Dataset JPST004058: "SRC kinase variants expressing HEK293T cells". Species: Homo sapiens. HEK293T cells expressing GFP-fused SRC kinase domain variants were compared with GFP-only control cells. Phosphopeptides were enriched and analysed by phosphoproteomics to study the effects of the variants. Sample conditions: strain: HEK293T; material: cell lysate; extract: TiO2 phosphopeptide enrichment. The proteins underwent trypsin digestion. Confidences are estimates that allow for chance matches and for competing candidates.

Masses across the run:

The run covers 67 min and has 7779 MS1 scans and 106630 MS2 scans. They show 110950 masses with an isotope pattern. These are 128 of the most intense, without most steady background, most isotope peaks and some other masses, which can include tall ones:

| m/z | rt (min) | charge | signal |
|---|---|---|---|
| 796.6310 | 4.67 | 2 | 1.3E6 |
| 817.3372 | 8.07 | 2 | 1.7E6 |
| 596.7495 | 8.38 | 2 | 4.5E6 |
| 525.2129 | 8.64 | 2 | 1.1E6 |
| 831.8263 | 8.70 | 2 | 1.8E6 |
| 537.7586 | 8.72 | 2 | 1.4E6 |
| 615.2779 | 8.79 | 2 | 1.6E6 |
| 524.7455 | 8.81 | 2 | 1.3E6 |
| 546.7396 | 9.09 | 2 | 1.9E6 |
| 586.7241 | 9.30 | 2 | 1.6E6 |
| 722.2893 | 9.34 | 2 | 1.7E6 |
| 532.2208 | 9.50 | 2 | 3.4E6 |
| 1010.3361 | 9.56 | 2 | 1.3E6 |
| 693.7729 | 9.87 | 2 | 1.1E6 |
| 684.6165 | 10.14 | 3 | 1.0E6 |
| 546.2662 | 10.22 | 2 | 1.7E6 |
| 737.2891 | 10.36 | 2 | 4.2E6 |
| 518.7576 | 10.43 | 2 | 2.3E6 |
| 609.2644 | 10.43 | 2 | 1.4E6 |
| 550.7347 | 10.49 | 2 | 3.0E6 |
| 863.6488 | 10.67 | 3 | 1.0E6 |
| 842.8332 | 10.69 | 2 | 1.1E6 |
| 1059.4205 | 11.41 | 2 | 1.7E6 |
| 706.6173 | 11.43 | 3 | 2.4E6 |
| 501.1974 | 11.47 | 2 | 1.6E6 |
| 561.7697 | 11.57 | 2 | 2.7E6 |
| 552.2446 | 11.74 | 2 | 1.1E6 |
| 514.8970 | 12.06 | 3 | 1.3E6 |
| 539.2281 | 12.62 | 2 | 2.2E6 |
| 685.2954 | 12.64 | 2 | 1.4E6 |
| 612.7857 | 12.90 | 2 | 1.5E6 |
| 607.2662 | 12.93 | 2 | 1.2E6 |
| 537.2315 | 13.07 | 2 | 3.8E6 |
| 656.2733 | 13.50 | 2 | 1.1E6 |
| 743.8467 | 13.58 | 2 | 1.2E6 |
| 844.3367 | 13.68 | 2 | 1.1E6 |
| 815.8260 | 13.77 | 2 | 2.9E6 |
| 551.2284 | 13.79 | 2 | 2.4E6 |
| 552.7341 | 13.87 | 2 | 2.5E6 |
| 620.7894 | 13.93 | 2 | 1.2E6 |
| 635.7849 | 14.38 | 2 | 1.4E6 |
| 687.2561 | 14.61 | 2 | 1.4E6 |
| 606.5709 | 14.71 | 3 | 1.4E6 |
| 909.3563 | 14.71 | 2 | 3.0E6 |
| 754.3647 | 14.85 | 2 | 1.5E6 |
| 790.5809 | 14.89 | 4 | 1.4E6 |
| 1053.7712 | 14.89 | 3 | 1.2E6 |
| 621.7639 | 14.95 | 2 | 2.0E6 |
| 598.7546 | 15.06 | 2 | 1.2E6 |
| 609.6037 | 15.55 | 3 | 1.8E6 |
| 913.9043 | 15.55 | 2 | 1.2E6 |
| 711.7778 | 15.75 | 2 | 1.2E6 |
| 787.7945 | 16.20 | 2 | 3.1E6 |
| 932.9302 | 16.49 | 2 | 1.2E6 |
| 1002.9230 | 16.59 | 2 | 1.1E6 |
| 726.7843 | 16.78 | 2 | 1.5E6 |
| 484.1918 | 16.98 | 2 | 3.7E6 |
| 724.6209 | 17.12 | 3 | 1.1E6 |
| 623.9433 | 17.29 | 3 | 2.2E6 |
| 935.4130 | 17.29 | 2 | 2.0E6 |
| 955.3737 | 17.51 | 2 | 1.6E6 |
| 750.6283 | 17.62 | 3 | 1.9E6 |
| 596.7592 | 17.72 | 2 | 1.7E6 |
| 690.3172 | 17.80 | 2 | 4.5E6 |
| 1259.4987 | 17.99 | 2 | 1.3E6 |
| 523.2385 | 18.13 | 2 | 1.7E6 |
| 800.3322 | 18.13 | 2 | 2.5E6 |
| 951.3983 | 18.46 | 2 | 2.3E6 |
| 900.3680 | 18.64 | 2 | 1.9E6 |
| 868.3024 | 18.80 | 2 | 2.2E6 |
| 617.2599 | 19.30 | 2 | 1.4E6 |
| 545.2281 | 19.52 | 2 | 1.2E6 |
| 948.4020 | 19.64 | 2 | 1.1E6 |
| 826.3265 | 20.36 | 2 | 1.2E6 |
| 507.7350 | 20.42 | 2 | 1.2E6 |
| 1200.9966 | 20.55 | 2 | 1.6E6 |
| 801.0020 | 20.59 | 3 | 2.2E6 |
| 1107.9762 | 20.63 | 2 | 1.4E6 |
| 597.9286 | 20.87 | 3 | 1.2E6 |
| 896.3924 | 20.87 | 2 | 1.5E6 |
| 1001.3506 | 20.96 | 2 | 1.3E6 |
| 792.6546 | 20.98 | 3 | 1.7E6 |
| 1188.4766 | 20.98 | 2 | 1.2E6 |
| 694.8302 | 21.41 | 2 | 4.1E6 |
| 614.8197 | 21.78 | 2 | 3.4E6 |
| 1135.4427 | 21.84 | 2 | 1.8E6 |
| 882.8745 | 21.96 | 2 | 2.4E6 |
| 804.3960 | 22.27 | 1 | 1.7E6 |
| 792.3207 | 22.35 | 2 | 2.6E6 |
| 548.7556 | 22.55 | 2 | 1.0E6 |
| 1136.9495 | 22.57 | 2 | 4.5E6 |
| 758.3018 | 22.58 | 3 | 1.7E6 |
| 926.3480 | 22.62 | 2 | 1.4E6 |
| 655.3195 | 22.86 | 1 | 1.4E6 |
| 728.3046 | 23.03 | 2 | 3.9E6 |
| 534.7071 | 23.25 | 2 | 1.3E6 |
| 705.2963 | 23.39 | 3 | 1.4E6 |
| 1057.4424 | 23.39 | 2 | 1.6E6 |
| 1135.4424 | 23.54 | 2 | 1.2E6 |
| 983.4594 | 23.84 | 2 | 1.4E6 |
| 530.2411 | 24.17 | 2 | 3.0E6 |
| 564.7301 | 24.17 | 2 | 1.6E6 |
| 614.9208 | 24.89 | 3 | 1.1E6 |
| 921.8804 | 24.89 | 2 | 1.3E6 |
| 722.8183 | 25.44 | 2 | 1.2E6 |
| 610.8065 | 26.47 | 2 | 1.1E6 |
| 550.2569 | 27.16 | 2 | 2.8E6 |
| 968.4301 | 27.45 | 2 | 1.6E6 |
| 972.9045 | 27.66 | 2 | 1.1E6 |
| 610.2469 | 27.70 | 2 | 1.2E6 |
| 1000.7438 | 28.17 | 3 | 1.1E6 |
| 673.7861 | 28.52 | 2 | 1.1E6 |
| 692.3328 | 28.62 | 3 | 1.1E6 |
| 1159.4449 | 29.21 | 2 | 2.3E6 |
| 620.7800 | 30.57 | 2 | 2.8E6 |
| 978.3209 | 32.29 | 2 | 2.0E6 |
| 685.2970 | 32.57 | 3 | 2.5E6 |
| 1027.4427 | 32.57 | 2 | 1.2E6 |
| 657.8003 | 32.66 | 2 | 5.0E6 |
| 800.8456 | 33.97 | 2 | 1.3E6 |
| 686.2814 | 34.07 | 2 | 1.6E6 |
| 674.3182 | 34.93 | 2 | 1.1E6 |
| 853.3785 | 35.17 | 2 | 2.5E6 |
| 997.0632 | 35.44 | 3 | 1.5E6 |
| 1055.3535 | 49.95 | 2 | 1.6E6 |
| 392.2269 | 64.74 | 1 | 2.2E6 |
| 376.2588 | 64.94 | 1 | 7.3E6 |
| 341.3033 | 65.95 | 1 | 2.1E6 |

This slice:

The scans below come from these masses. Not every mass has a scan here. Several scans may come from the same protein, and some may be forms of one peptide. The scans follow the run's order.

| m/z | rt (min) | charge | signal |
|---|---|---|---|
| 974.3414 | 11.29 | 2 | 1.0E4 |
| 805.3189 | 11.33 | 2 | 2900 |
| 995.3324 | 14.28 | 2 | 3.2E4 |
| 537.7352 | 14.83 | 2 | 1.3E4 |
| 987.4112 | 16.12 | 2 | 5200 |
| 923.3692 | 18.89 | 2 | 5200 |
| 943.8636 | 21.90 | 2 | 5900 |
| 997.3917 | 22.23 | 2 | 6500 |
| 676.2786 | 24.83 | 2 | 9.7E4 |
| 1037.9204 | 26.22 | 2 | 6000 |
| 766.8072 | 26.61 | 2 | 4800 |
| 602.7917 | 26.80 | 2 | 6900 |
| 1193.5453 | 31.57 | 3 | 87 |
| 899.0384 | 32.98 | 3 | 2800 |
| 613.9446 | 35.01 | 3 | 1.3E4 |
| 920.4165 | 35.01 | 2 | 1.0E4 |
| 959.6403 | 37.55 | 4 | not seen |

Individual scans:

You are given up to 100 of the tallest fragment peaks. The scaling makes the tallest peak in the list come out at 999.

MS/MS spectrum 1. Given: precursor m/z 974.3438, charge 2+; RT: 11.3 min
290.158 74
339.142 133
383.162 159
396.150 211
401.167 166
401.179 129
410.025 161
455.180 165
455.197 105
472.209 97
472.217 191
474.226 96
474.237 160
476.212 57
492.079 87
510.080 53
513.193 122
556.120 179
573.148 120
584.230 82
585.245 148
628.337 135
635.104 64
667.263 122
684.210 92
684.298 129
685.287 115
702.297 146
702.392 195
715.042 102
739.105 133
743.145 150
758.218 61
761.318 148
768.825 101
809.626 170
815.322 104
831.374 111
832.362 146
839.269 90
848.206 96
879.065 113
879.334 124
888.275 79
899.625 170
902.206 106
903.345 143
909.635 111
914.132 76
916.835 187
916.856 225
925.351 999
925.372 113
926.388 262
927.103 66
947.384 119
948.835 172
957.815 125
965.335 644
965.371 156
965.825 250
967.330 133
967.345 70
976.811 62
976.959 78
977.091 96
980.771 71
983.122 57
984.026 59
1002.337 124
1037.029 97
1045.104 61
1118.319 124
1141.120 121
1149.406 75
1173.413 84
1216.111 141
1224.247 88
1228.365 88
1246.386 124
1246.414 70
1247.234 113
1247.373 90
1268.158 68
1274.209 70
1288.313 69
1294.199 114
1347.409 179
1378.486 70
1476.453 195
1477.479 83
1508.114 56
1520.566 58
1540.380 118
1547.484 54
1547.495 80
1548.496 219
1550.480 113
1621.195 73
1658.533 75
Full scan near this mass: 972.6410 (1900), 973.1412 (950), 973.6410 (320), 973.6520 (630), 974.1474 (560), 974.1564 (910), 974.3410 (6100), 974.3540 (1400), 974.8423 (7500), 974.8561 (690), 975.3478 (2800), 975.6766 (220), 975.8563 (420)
Ranked matches:
* NNTAAETEDDES[+79.9663]DGEDR [90%]
Fragment matches: 925.351 = prec-H3PO4^2; 965.335 = prec-H2O^2; 965.825 = prec-NH3^2; 1476.453 = y12; 472.217 = b5; 1347.409 = y11; 383.162 = b4-H2O; 702.297 = b7; 401.179 = b4; 684.298 = b7-H2O; 1246.386 = y10; 685.287 = b7-NH3; 455.197 = b5-NH3; 1228.365 = y10-H2O; 1173.413 = b11-NH3; 584.230 = b6-NH3; 1547.495 = y13; 1658.533 = b15; 1378.486 = y12-H3PO4; 1520.566 = y14-H3PO4; 476.212 = y4

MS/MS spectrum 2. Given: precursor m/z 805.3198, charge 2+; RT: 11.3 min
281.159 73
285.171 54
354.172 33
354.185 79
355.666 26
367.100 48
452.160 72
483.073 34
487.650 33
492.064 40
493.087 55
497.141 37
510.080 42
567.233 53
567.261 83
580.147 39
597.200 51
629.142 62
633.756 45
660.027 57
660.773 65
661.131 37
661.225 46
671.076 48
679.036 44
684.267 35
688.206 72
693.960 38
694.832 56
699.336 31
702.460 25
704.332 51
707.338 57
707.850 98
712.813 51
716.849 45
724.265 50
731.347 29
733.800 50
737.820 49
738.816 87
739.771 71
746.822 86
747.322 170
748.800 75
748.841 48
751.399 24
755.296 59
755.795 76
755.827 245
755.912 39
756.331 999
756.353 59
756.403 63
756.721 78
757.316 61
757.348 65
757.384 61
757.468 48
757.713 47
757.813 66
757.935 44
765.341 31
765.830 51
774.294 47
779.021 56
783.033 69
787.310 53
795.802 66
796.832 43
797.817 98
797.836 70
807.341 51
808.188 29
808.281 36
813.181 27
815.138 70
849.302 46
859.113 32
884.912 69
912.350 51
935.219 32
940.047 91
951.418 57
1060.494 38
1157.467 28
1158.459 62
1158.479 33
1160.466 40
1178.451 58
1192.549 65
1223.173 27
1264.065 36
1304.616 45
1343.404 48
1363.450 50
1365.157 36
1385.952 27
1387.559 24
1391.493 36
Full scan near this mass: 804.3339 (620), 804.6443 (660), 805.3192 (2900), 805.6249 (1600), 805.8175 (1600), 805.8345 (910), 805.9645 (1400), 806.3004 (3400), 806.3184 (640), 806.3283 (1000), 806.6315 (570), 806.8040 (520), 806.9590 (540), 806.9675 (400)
Ranked matches:
* GRAS[+79.9663]PGGVSTSSS[+79.9663]DGK [25%]
* GRAS[+79.9663]PGGVS[+79.9663]TSSSDGK [15%]
* GRAS[+79.9663]PGGVSTSS[+79.9663]SDGK [5%]
* GRAS[+79.9663]PGGVSTS[+79.9663]SSDGK [5%]
Fragment matches for the leading candidate: 756.331 = prec-H3PO4^2; 354.185 = b4-H3PO4; 452.160 = b4; 1158.459 = y12; 285.171 = b3; 1060.494 = y12-H3PO4; 751.399 = b9-H3PO4

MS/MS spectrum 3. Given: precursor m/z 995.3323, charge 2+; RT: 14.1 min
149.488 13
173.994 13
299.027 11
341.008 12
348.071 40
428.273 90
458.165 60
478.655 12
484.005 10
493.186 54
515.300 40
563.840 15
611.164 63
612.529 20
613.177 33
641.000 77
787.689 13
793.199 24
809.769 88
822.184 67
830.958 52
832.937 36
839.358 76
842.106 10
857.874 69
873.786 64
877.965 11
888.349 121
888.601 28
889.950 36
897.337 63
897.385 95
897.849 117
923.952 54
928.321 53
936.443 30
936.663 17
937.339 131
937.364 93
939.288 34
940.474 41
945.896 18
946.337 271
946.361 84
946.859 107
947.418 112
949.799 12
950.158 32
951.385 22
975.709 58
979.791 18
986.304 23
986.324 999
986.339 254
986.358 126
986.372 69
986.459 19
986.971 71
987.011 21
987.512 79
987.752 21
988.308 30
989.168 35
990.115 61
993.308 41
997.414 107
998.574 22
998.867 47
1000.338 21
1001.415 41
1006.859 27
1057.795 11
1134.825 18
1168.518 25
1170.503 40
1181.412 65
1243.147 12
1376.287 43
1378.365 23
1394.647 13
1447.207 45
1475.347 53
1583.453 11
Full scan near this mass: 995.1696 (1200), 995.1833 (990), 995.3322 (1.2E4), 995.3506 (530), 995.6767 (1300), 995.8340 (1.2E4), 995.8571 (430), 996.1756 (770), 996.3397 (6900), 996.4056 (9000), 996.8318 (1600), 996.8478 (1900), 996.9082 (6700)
Ranked matches: unknown

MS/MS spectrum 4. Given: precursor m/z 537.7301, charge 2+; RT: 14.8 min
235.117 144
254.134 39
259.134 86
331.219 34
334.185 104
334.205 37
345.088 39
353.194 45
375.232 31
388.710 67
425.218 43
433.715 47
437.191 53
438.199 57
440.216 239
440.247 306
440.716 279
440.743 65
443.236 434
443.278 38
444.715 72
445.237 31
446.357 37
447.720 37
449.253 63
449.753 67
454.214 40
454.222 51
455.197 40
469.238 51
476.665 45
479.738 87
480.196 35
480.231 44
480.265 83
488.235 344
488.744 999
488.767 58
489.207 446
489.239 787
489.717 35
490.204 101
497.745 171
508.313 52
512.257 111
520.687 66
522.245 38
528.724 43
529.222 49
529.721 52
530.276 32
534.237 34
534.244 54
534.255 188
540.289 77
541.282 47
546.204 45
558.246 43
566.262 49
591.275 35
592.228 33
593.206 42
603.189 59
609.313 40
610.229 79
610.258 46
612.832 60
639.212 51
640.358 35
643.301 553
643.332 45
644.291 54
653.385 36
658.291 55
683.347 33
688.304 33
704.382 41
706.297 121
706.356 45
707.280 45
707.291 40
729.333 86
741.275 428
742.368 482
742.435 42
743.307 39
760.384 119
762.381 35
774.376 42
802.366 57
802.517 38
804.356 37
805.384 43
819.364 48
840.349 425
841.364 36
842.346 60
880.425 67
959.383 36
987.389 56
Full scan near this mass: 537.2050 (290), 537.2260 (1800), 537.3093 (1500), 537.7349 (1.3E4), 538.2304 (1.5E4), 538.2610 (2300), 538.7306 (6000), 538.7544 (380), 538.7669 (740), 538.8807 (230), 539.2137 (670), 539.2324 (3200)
Ranked matches:
* PHVMS[+79.9663]PGNR [99%]
Fragment matches: 488.744 = prec-H3PO4^2; 643.301 = y6-H3PO4; 742.368 = y7-H3PO4; 489.207 = y8^2; 443.236 = y4; 741.275 = y6; 840.349 = y7; 440.216 = y8-H3PO4^2; 235.117 = b2; 512.257 = y5-H3PO4; 334.185 = b3; 610.229 = y5; 802.366 = b8-H3PO4; 534.244 = b5-H3PO4; 529.721 = prec-NH3^2 13C; 529.222 = prec-NH3^2; 528.724 = prec-H2O^2; 593.206 = y5-NH3; 959.383 = y8-H2O; 480.196 = y8-H2O^2; 592.228 = y5-H2O

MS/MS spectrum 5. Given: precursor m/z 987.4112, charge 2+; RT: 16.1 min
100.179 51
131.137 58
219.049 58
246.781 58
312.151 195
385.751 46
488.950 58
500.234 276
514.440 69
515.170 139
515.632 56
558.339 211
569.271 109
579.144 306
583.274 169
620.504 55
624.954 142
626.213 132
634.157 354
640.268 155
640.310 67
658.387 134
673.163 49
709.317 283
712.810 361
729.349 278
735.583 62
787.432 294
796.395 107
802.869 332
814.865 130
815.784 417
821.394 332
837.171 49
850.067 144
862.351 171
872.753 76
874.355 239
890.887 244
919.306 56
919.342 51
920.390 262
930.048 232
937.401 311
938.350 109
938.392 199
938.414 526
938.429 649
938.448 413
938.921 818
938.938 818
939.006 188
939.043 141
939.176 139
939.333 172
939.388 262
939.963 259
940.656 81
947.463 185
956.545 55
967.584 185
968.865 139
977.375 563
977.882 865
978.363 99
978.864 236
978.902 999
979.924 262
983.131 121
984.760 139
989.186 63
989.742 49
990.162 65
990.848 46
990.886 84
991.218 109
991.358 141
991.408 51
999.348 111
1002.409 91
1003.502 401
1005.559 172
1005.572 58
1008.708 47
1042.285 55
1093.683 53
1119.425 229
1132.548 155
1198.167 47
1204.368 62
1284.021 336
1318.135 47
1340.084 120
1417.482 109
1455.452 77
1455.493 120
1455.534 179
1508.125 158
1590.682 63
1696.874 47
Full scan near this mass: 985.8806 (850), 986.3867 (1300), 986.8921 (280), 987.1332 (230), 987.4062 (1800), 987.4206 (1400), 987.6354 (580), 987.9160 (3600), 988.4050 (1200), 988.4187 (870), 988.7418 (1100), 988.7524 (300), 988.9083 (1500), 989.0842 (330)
Ranked matches:
* SEEIS[+79.9663]ESESEETNAPKK [55%]
* S[+79.9663]EEISESESEETNAPKK [30%]
* SEEISES[+79.9663]ESEETNAPKK [10%]
Fragment matches for the leading candidate: 978.902 = prec-NH3^2; 938.938 = prec-H3PO4^2 13C; 938.429 = prec-H3PO4^2; 1003.502 = y9; 787.432 = y7; 709.317 = y13-H3PO4^2; 1132.548 = y10; 658.387 = y6; 626.213 = b5; 814.865 = y14^2; 1417.482 = b12

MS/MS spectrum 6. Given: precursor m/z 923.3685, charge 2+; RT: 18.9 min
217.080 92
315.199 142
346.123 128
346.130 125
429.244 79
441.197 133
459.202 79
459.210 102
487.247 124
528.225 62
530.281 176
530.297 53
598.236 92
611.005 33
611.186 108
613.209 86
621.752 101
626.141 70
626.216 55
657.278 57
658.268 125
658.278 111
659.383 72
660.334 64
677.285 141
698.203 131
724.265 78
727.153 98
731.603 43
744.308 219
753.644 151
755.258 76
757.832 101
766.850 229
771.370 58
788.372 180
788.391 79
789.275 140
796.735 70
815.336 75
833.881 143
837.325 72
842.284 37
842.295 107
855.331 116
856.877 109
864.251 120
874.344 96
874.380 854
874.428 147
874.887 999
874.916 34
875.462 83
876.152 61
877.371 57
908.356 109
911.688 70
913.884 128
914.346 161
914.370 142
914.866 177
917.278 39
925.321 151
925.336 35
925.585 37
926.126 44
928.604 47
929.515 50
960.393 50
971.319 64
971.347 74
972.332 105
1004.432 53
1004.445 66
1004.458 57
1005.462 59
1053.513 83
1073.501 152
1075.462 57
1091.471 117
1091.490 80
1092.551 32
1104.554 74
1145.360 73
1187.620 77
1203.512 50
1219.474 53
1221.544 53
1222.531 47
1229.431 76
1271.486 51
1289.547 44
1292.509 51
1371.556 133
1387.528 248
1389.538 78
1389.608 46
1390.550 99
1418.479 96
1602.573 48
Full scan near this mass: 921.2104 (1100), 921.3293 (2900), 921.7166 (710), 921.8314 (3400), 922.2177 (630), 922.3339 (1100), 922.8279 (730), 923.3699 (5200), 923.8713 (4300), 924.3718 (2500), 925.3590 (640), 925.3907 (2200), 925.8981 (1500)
Ranked matches:
* SEEIS[+79.9663]ESESEETNAPK [98%]
Fragment matches: 874.887 = prec-H3PO4^2 13C; 874.380 = prec-H3PO4^2; 1387.528 = y12; 744.308 = b7-H3PO4; 788.372 = y7; 914.866 = prec-NH3^2; 315.199 = y3; 914.370 = prec-H2O^2; 441.197 = b4-H2O; 346.123 = b3; 459.210 = b4; 217.080 = b2; 1091.490 = y10; 429.244 = y4; 755.258 = b6; 815.336 = y14^2; 971.319 = b8; 528.225 = b5-H3PO4; 1005.462 = y9 13C; 657.278 = b6-H3PO4; 1004.458 = y9; 626.216 = b5; 530.297 = y5; 960.393 = b9-H3PO4; 1203.512 = y11-NH3; 1602.573 = b14; 1289.547 = y12-H3PO4; 842.284 = b7

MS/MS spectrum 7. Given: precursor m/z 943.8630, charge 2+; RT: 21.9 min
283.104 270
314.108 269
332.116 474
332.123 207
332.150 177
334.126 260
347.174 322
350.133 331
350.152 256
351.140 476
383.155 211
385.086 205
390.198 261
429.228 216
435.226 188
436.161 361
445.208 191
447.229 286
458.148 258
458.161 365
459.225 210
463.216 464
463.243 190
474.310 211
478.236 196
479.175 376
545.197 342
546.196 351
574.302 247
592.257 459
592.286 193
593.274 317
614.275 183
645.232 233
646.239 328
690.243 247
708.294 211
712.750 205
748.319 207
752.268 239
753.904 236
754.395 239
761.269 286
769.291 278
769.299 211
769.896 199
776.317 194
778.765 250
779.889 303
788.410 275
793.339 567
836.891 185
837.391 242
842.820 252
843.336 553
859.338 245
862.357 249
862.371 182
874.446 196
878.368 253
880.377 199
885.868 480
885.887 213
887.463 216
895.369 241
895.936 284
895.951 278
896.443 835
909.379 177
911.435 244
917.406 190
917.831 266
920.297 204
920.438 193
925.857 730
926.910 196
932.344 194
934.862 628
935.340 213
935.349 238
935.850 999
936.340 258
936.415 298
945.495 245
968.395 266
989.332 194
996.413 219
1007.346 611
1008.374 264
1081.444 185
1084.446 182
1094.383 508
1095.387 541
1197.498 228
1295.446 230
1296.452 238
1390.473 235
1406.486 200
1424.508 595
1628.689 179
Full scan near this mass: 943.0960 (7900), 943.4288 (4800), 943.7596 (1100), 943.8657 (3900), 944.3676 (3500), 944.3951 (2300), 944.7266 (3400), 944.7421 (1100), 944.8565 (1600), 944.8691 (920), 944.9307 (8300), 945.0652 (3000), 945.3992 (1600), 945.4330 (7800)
Ranked matches:
* DSFIENSSSNC[+57.0215]TSGSS[+79.9663]K [65%]
* DSFIENSSSNC[+57.0215]TSGS[+79.9663]SK [25%]
* DSFIENSSSNC[+57.0215]TS[+79.9663]GSSK [5%]
Fragment matches for the leading candidate: 934.862 = prec-H2O^2; 1007.346 = y9; 1424.508 = y13; 793.339 = b7; 1095.387 = y10 13C; 1094.383 = y10; 463.216 = b4; 592.257 = b5; 458.161 = y4; 545.197 = y5; 350.133 = b3; 646.239 = y6; 314.108 = y2; 390.198 = int FIE; 842.820 = y15^2; 862.357 = b8-H2O; 935.349 = prec-NH3^2; 1296.452 = y12 13C; 1295.446 = y12; 1197.498 = y12-H3PO4; 996.413 = y10-H3PO4; 708.294 = y7-H3PO4; 769.299 = y14^2; 332.123 = b3-H2O; 712.750 = y13^2; 920.297 = y8; 1406.486 = y13-H2O; 880.377 = b8; 776.317 = b7-NH3; 989.332 = y9-H2O; 445.208 = b4-H2O; 1081.444 = b10; 909.379 = y9-H3PO4

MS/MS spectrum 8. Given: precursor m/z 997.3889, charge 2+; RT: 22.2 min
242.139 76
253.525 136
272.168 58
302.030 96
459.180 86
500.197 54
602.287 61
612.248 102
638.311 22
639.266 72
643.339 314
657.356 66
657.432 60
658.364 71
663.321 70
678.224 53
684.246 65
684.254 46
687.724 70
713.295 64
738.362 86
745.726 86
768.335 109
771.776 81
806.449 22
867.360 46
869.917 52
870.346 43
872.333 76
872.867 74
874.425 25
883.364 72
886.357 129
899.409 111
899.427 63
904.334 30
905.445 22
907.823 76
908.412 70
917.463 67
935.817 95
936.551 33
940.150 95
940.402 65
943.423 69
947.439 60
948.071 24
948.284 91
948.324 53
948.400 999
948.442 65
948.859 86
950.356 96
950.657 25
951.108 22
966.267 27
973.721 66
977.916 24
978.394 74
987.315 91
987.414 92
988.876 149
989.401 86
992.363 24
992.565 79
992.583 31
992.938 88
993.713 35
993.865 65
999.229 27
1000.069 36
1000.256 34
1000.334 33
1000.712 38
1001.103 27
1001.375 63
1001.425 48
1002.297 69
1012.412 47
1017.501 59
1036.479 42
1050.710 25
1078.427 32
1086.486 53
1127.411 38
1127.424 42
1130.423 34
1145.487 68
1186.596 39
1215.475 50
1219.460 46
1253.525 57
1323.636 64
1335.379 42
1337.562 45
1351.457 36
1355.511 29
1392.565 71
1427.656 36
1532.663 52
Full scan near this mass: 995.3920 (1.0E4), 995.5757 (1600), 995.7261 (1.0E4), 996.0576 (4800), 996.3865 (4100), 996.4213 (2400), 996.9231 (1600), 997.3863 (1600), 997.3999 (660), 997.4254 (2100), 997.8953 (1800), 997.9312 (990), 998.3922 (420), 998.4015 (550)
Ranked matches:
* RS[+79.9663]SLC[+57.0215]GEEQGS[+79.9663]PEELR [45%]
* RSS[+79.9663]LC[+57.0215]GEEQGS[+79.9663]PEELR [40%]
Fragment matches for the leading candidate: 948.400 = prec-H3PO4^2; 643.339 = y5; 988.876 = prec-NH3^2; 978.394 = y8-NH3; 1253.525 = y10; 684.254 = b5; 867.360 = y7; 870.346 = y15-H3PO4^2; 1127.424 = b9; 1351.457 = b11

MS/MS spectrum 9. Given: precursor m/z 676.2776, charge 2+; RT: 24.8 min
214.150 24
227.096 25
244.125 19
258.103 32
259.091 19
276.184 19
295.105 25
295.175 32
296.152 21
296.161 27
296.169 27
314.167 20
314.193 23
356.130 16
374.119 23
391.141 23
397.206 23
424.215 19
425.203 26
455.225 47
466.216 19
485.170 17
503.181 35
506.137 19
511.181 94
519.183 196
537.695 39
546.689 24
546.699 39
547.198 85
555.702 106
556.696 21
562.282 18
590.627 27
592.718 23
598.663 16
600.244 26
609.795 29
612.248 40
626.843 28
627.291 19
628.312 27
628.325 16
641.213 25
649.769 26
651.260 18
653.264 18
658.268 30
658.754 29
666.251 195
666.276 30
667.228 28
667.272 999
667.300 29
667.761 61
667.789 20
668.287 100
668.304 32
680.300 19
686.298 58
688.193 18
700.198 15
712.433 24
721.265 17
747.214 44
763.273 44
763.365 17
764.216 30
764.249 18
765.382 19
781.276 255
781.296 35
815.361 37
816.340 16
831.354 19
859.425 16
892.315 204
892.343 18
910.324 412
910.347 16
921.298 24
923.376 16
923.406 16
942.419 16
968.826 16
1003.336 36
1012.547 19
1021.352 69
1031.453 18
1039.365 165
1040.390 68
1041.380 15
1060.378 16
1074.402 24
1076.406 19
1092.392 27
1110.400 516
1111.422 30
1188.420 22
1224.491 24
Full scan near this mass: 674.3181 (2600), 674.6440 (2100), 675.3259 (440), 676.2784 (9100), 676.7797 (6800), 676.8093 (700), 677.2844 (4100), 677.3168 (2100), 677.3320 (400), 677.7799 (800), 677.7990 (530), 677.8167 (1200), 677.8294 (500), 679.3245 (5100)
Ranked matches:
* QIAEEDFY[+79.9663]EK [99%]
Fragment matches: 667.272 = prec-H2O^2; 1110.400 = y8; 910.324 = y6; 781.276 = y5; 892.315 = y6-H2O; 519.183 = y3; 666.251 = y4; 1039.365 = y7; 555.702 = y8^2; 668.287 = b6-H2O; 511.181 = y7-H2O^2; 547.198 = y8-NH3^2; 1021.352 = y7-H2O; 667.761 = prec-NH3^2; 686.298 = b6; 763.273 = y5-H2O; 612.248 = y9^2; 546.699 = y8-H2O^2; 815.361 = b7-H2O; 295.175 = b3-H2O; 296.161 = b3-NH3; 1092.392 = y8-H2O; 425.203 = b4-NH3; 374.119 = int EED; 391.141 = y5^2; 1188.420 = b9-NH3; 259.091 = int EE; 1076.406 = b8; 627.291 = prec-H3PO4^2; 424.215 = b4-H2O; 764.249 = y5-NH3; 816.340 = b7-NH3

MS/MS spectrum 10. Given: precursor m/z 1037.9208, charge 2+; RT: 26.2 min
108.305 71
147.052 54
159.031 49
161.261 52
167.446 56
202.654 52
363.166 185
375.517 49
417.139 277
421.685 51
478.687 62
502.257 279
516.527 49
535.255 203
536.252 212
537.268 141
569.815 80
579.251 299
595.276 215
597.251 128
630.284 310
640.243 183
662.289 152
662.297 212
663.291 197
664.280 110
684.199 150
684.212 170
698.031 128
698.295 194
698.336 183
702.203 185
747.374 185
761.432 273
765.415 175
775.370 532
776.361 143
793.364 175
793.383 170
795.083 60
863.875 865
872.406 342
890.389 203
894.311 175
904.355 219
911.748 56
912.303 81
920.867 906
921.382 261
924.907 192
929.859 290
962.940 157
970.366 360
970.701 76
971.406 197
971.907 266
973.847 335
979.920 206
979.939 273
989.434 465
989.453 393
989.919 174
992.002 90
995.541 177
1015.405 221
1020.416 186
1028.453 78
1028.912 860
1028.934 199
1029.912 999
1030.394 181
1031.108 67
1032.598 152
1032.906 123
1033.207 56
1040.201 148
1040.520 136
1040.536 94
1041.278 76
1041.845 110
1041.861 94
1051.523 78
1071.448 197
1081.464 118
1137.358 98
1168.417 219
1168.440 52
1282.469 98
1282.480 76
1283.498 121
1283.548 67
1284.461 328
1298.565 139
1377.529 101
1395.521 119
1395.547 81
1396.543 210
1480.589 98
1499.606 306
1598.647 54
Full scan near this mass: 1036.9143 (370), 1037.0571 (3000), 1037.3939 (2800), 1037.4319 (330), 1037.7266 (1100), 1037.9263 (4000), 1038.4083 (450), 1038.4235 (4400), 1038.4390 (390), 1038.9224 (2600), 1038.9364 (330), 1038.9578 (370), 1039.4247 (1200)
Ranked matches:
* AYQDTTLNSSSEY[+79.9663]C[+57.0215]VEK [80%]
* AYQDTTLNSSS[+79.9663]EYC[+57.0215]VEK [10%]
Fragment matches for the leading candidate: 920.867 = y15^2; 1028.912 = prec-H2O^2; 775.370 = b7-H2O; 579.251 = b5; 1168.417 = y9; 535.255 = y4; 890.389 = b8-NH3; 363.166 = b3; 793.364 = b7; 662.289 = b6-H2O; 776.361 = b7-NH3; 1081.464 = b10; 1377.529 = y11-H2O; 1282.469 = y10; 1395.547 = y11

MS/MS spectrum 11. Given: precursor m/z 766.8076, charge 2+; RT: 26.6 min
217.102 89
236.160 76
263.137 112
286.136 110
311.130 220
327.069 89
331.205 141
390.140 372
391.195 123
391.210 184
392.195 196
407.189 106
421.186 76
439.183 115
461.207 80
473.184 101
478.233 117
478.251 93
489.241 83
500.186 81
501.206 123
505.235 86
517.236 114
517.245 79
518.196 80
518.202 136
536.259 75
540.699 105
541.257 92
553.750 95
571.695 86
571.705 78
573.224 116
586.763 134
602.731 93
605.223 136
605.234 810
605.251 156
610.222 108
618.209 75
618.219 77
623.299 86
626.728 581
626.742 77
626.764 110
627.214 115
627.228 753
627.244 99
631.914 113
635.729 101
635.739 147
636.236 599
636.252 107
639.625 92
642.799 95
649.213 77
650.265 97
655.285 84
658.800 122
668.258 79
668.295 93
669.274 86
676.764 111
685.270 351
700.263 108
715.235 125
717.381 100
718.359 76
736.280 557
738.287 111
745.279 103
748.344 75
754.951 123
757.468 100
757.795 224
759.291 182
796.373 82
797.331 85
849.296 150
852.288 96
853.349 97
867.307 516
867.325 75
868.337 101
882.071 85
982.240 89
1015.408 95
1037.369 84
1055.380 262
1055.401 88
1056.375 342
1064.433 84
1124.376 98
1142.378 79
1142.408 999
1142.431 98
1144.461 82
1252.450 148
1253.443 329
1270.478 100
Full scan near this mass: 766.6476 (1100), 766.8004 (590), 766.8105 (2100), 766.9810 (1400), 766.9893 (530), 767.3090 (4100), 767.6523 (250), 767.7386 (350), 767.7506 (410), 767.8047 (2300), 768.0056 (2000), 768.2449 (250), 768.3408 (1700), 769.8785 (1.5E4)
Ranked matches:
* YVQSGMMMSQY[+79.9663]K [99%]
Fragment matches: 1142.408 = y9; 605.234 = y4; 627.228 = y10-NH3^2; 626.728 = y10-H2O^2; 736.280 = y5; 867.307 = y6; 390.140 = y2; 685.270 = y11^2; 1056.375 = y8 13C; 1253.443 = y10-NH3; 1055.380 = y8; 757.795 = prec-H2O^2; 849.296 = y6-H2O; 1252.450 = y10-H2O; 635.739 = y10^2; 518.202 = y3; 391.195 = b3; 478.233 = b4; 517.236 = b5-H2O; 263.137 = b2; 676.764 = y11-NH3^2; 1270.478 = y10; 1124.376 = y9-H2O; 1015.408 = b9; 797.331 = b7; 1037.369 = y8-H2O; 461.207 = b4-NH3; 571.705 = y9^2

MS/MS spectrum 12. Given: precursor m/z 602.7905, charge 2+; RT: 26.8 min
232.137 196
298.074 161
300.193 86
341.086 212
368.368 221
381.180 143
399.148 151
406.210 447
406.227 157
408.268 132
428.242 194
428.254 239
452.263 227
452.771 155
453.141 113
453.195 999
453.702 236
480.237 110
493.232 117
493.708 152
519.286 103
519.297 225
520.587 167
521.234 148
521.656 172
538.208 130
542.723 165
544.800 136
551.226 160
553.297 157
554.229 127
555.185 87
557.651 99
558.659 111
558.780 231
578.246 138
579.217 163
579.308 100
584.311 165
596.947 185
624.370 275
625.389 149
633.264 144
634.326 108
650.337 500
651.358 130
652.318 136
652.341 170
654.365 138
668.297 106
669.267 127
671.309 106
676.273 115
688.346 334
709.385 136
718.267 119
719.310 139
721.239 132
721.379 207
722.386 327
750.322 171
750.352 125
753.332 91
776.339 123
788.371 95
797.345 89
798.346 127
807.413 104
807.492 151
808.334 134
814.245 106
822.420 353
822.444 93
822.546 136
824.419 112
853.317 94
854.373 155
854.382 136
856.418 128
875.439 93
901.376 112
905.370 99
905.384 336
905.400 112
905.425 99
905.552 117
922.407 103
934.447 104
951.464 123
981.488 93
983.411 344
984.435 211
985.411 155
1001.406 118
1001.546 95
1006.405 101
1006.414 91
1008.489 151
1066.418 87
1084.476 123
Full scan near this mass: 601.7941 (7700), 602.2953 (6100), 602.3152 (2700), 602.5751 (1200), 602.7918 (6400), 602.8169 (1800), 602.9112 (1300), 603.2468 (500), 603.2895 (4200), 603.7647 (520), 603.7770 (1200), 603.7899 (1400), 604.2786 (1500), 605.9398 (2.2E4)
Ranked matches:
* SLVPGS[+79.9663]PGTPGR [90%]
Fragment matches: 453.195 = y9^2; 905.384 = y9; 232.137 = y2; 584.311 = y6; 808.334 = y8; 807.413 = y9-H3PO4; 300.193 = b3

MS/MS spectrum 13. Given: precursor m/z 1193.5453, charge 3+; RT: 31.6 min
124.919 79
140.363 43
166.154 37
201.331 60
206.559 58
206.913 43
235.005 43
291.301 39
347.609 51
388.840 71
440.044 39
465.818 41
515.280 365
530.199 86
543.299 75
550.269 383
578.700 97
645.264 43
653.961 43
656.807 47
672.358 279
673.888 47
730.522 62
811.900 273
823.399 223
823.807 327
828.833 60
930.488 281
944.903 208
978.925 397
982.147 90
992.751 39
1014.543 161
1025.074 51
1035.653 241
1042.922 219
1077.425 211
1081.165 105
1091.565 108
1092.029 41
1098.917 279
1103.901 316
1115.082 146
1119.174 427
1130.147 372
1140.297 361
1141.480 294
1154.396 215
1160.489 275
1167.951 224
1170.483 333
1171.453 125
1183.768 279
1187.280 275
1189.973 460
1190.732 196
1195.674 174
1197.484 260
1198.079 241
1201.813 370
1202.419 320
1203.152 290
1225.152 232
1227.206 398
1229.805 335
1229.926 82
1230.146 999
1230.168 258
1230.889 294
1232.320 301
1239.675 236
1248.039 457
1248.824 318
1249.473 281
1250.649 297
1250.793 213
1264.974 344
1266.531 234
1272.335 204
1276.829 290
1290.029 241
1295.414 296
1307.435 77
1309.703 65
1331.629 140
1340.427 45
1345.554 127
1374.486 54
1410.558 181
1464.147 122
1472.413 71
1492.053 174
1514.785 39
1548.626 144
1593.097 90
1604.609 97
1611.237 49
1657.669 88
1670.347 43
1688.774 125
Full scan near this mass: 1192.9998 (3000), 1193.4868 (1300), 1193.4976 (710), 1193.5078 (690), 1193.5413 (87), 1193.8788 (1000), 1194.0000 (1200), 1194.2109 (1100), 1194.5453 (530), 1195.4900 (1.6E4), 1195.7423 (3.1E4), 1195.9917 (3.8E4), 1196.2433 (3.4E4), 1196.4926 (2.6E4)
Ranked matches: no confident match

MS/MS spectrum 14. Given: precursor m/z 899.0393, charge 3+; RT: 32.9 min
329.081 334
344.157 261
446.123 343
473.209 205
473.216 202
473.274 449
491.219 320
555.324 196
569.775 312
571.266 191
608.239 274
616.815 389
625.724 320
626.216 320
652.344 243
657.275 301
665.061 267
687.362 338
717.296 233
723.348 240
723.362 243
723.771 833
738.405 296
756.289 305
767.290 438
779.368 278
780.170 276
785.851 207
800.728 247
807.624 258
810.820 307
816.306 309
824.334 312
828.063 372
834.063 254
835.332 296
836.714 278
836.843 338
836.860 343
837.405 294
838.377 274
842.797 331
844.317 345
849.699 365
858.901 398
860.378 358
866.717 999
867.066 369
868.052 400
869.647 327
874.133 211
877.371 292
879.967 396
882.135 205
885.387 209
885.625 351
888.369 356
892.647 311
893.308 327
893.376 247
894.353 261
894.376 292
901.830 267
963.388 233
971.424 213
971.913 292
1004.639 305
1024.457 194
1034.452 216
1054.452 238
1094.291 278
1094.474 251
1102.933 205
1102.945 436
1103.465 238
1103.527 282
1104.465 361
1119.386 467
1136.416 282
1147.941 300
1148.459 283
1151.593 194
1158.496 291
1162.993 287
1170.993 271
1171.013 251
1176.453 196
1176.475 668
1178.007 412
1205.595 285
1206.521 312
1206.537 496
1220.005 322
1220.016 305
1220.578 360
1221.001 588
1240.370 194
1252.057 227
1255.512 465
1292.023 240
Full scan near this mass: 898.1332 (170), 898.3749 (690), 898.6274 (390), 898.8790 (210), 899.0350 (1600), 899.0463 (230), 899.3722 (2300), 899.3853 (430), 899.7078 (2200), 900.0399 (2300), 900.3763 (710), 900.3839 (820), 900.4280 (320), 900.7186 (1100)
Ranked matches:
* NAASFPLRS[+79.9663]PQPVC[+57.0215]S[+79.9663]PAGS[+79.9663]EGTPK [40%]
* NAASFPLRS[+79.9663]PQPVC[+57.0215]S[+79.9663]PAGSEGT[+79.9663]PK [35%]
* NAASFPLRS[+79.9663]PQPVC[+57.0215]SPAGS[+79.9663]EGT[+79.9663]PK [10%]
Fragment matches for the leading candidate: 723.771 = y13^2; 1176.475 = y20^2; 1255.512 = y22^2; 1102.945 = y19^2; 1220.005 = y21^2; 491.219 = b5; 1206.521 = y22-H3PO4^2; 344.157 = b4; 1171.013 = y21-H3PO4^2; 723.348 = b13^2; 473.216 = b5-H2O; 1024.457 = b9; 1151.593 = b11-H3PO4

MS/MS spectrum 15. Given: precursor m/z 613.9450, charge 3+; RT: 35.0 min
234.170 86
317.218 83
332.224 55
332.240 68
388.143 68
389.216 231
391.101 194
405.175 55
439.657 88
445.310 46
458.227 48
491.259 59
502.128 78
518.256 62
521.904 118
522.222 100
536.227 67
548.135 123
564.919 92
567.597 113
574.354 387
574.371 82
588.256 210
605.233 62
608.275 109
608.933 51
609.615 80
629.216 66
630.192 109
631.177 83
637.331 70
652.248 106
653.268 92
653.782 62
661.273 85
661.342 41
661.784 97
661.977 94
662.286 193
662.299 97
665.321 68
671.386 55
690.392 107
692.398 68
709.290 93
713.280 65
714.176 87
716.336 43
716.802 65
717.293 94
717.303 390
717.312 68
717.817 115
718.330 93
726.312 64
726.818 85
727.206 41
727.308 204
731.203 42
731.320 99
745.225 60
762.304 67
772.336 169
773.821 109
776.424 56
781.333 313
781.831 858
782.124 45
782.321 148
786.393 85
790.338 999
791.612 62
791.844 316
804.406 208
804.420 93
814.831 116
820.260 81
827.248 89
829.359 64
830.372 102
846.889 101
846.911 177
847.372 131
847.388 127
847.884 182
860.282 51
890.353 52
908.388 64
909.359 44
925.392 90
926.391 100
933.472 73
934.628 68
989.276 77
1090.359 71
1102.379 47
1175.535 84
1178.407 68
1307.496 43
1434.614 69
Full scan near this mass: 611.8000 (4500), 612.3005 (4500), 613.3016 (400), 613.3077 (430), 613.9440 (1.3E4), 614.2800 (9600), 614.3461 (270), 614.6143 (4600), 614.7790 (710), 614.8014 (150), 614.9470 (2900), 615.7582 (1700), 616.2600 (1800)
Ranked matches:
* FLQEFY[+79.9663]QDDELGKK [99%]
Fragment matches: 790.338 = y12^2; 781.831 = y12-NH3^2; 717.303 = y11-H2O^2; 574.354 = y5; 781.333 = y12-H2O^2; 389.216 = b3; 588.256 = y9^2; 804.406 = y7; 847.884 = y13^2 13C2; 847.372 = b13^2; 847.388 = y13^2 13C; 608.275 = prec-NH3^3; 846.889 = y13^2; 661.784 = y10^2; 564.919 = y13^3; 653.268 = y10-NH3^2; 726.818 = y11^2 13C; 786.393 = y7-H2O; 637.331 = a5; 665.321 = b5; 726.312 = y11^2; 518.256 = b4; 332.224 = y3; 405.175 = int QEF; 890.353 = b6-H2O; 458.227 = y8-NH3^2; 445.310 = y4

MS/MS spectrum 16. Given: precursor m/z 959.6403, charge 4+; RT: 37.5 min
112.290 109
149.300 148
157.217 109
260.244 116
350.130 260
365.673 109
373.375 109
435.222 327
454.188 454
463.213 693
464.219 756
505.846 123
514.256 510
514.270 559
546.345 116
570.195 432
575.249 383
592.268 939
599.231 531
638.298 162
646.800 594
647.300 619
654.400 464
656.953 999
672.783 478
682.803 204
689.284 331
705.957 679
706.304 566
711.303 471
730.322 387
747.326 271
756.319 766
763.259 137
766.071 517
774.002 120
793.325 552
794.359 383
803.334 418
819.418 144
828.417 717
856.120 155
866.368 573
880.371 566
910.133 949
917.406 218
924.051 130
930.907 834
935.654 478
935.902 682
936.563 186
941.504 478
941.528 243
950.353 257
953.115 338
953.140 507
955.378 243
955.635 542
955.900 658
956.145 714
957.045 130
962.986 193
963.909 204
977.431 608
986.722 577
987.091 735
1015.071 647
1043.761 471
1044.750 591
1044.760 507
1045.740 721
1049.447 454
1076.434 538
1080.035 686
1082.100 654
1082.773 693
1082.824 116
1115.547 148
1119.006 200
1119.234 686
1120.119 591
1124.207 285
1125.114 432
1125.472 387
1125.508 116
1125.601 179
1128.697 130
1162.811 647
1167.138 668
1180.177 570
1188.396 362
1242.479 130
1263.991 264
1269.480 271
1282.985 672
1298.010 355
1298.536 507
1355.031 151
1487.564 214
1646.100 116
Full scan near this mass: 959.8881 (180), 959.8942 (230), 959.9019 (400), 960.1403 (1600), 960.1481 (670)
Ranked matches: unassigned

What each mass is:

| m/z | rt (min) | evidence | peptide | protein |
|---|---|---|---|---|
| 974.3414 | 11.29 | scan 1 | NNTAAETEDDES[+79.9663]DGEDR | NIPBL |
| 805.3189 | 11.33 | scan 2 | GRAS[+79.9663]PGGVSTSSS[+79.9663]DGK (only a guess) | ATN1, if the peptide is right |
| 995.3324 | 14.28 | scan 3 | unknown | - |
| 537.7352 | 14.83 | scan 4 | PHVMS[+79.9663]PGNR | ATN1 |
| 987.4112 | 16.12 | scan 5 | SEEIS[+79.9663]ESESEETNAPKK (site uncertain) | ATN1 |
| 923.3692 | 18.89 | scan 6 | SEEIS[+79.9663]ESESEETNAPK | ATN1 |
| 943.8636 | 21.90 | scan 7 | DSFIENSSSNC[+57.0215]TSGSS[+79.9663]K (site uncertain) | ATXN2 |
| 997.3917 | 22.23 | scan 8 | RS[+79.9663]SLC[+57.0215]GEEQGS[+79.9663]PEELR (site uncertain) | KIF7 |
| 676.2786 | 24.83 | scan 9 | QIAEEDFY[+79.9663]EK | MCM7 |
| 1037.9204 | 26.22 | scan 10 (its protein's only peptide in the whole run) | AYQDTTLNSSSEY[+79.9663]C[+57.0215]VEK (site uncertain) | DHX32 (rests on one peptide) |
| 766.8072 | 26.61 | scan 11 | YVQSGMMMSQY[+79.9663]K | NIPBL |
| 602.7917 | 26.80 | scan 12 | SLVPGS[+79.9663]PGTPGR | ALPK3 |
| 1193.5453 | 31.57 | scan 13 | unknown | - |
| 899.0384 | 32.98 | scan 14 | NAASFPLRS[+79.9663]PQPVC[+57.0215]S[+79.9663]PAGS[+79.9663]EGTPK (site uncertain) | NIPBL |
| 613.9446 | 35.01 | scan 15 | FLQEFY[+79.9663]QDDELGKK | MCM7 |
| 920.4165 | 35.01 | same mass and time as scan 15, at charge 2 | FLQEFY[+79.9663]QDDELGKK | MCM7 |
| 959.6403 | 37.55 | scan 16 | unknown | - |

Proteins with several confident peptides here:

- Scans 1, 11 and 14: 3 peptides of Nipped-B-like protein (NIPBL, Q6KC79). These scans cover residues 116-127, 266-289 and 2661-2677 of its 2804 residues.
- Scans 4, 5 and 6: 3 peptides of Atrophin-1 (ATN1, P54259). These scans cover residues 73-89 and 892-900 of its 1190 residues. Scan 2 may belong here too.
- Scans 9 and 15: 2 peptides of DNA replication licensing factor MCM7 (MCM7, P33993). These scans cover residues 16-29 and 326-335 of its 719 residues.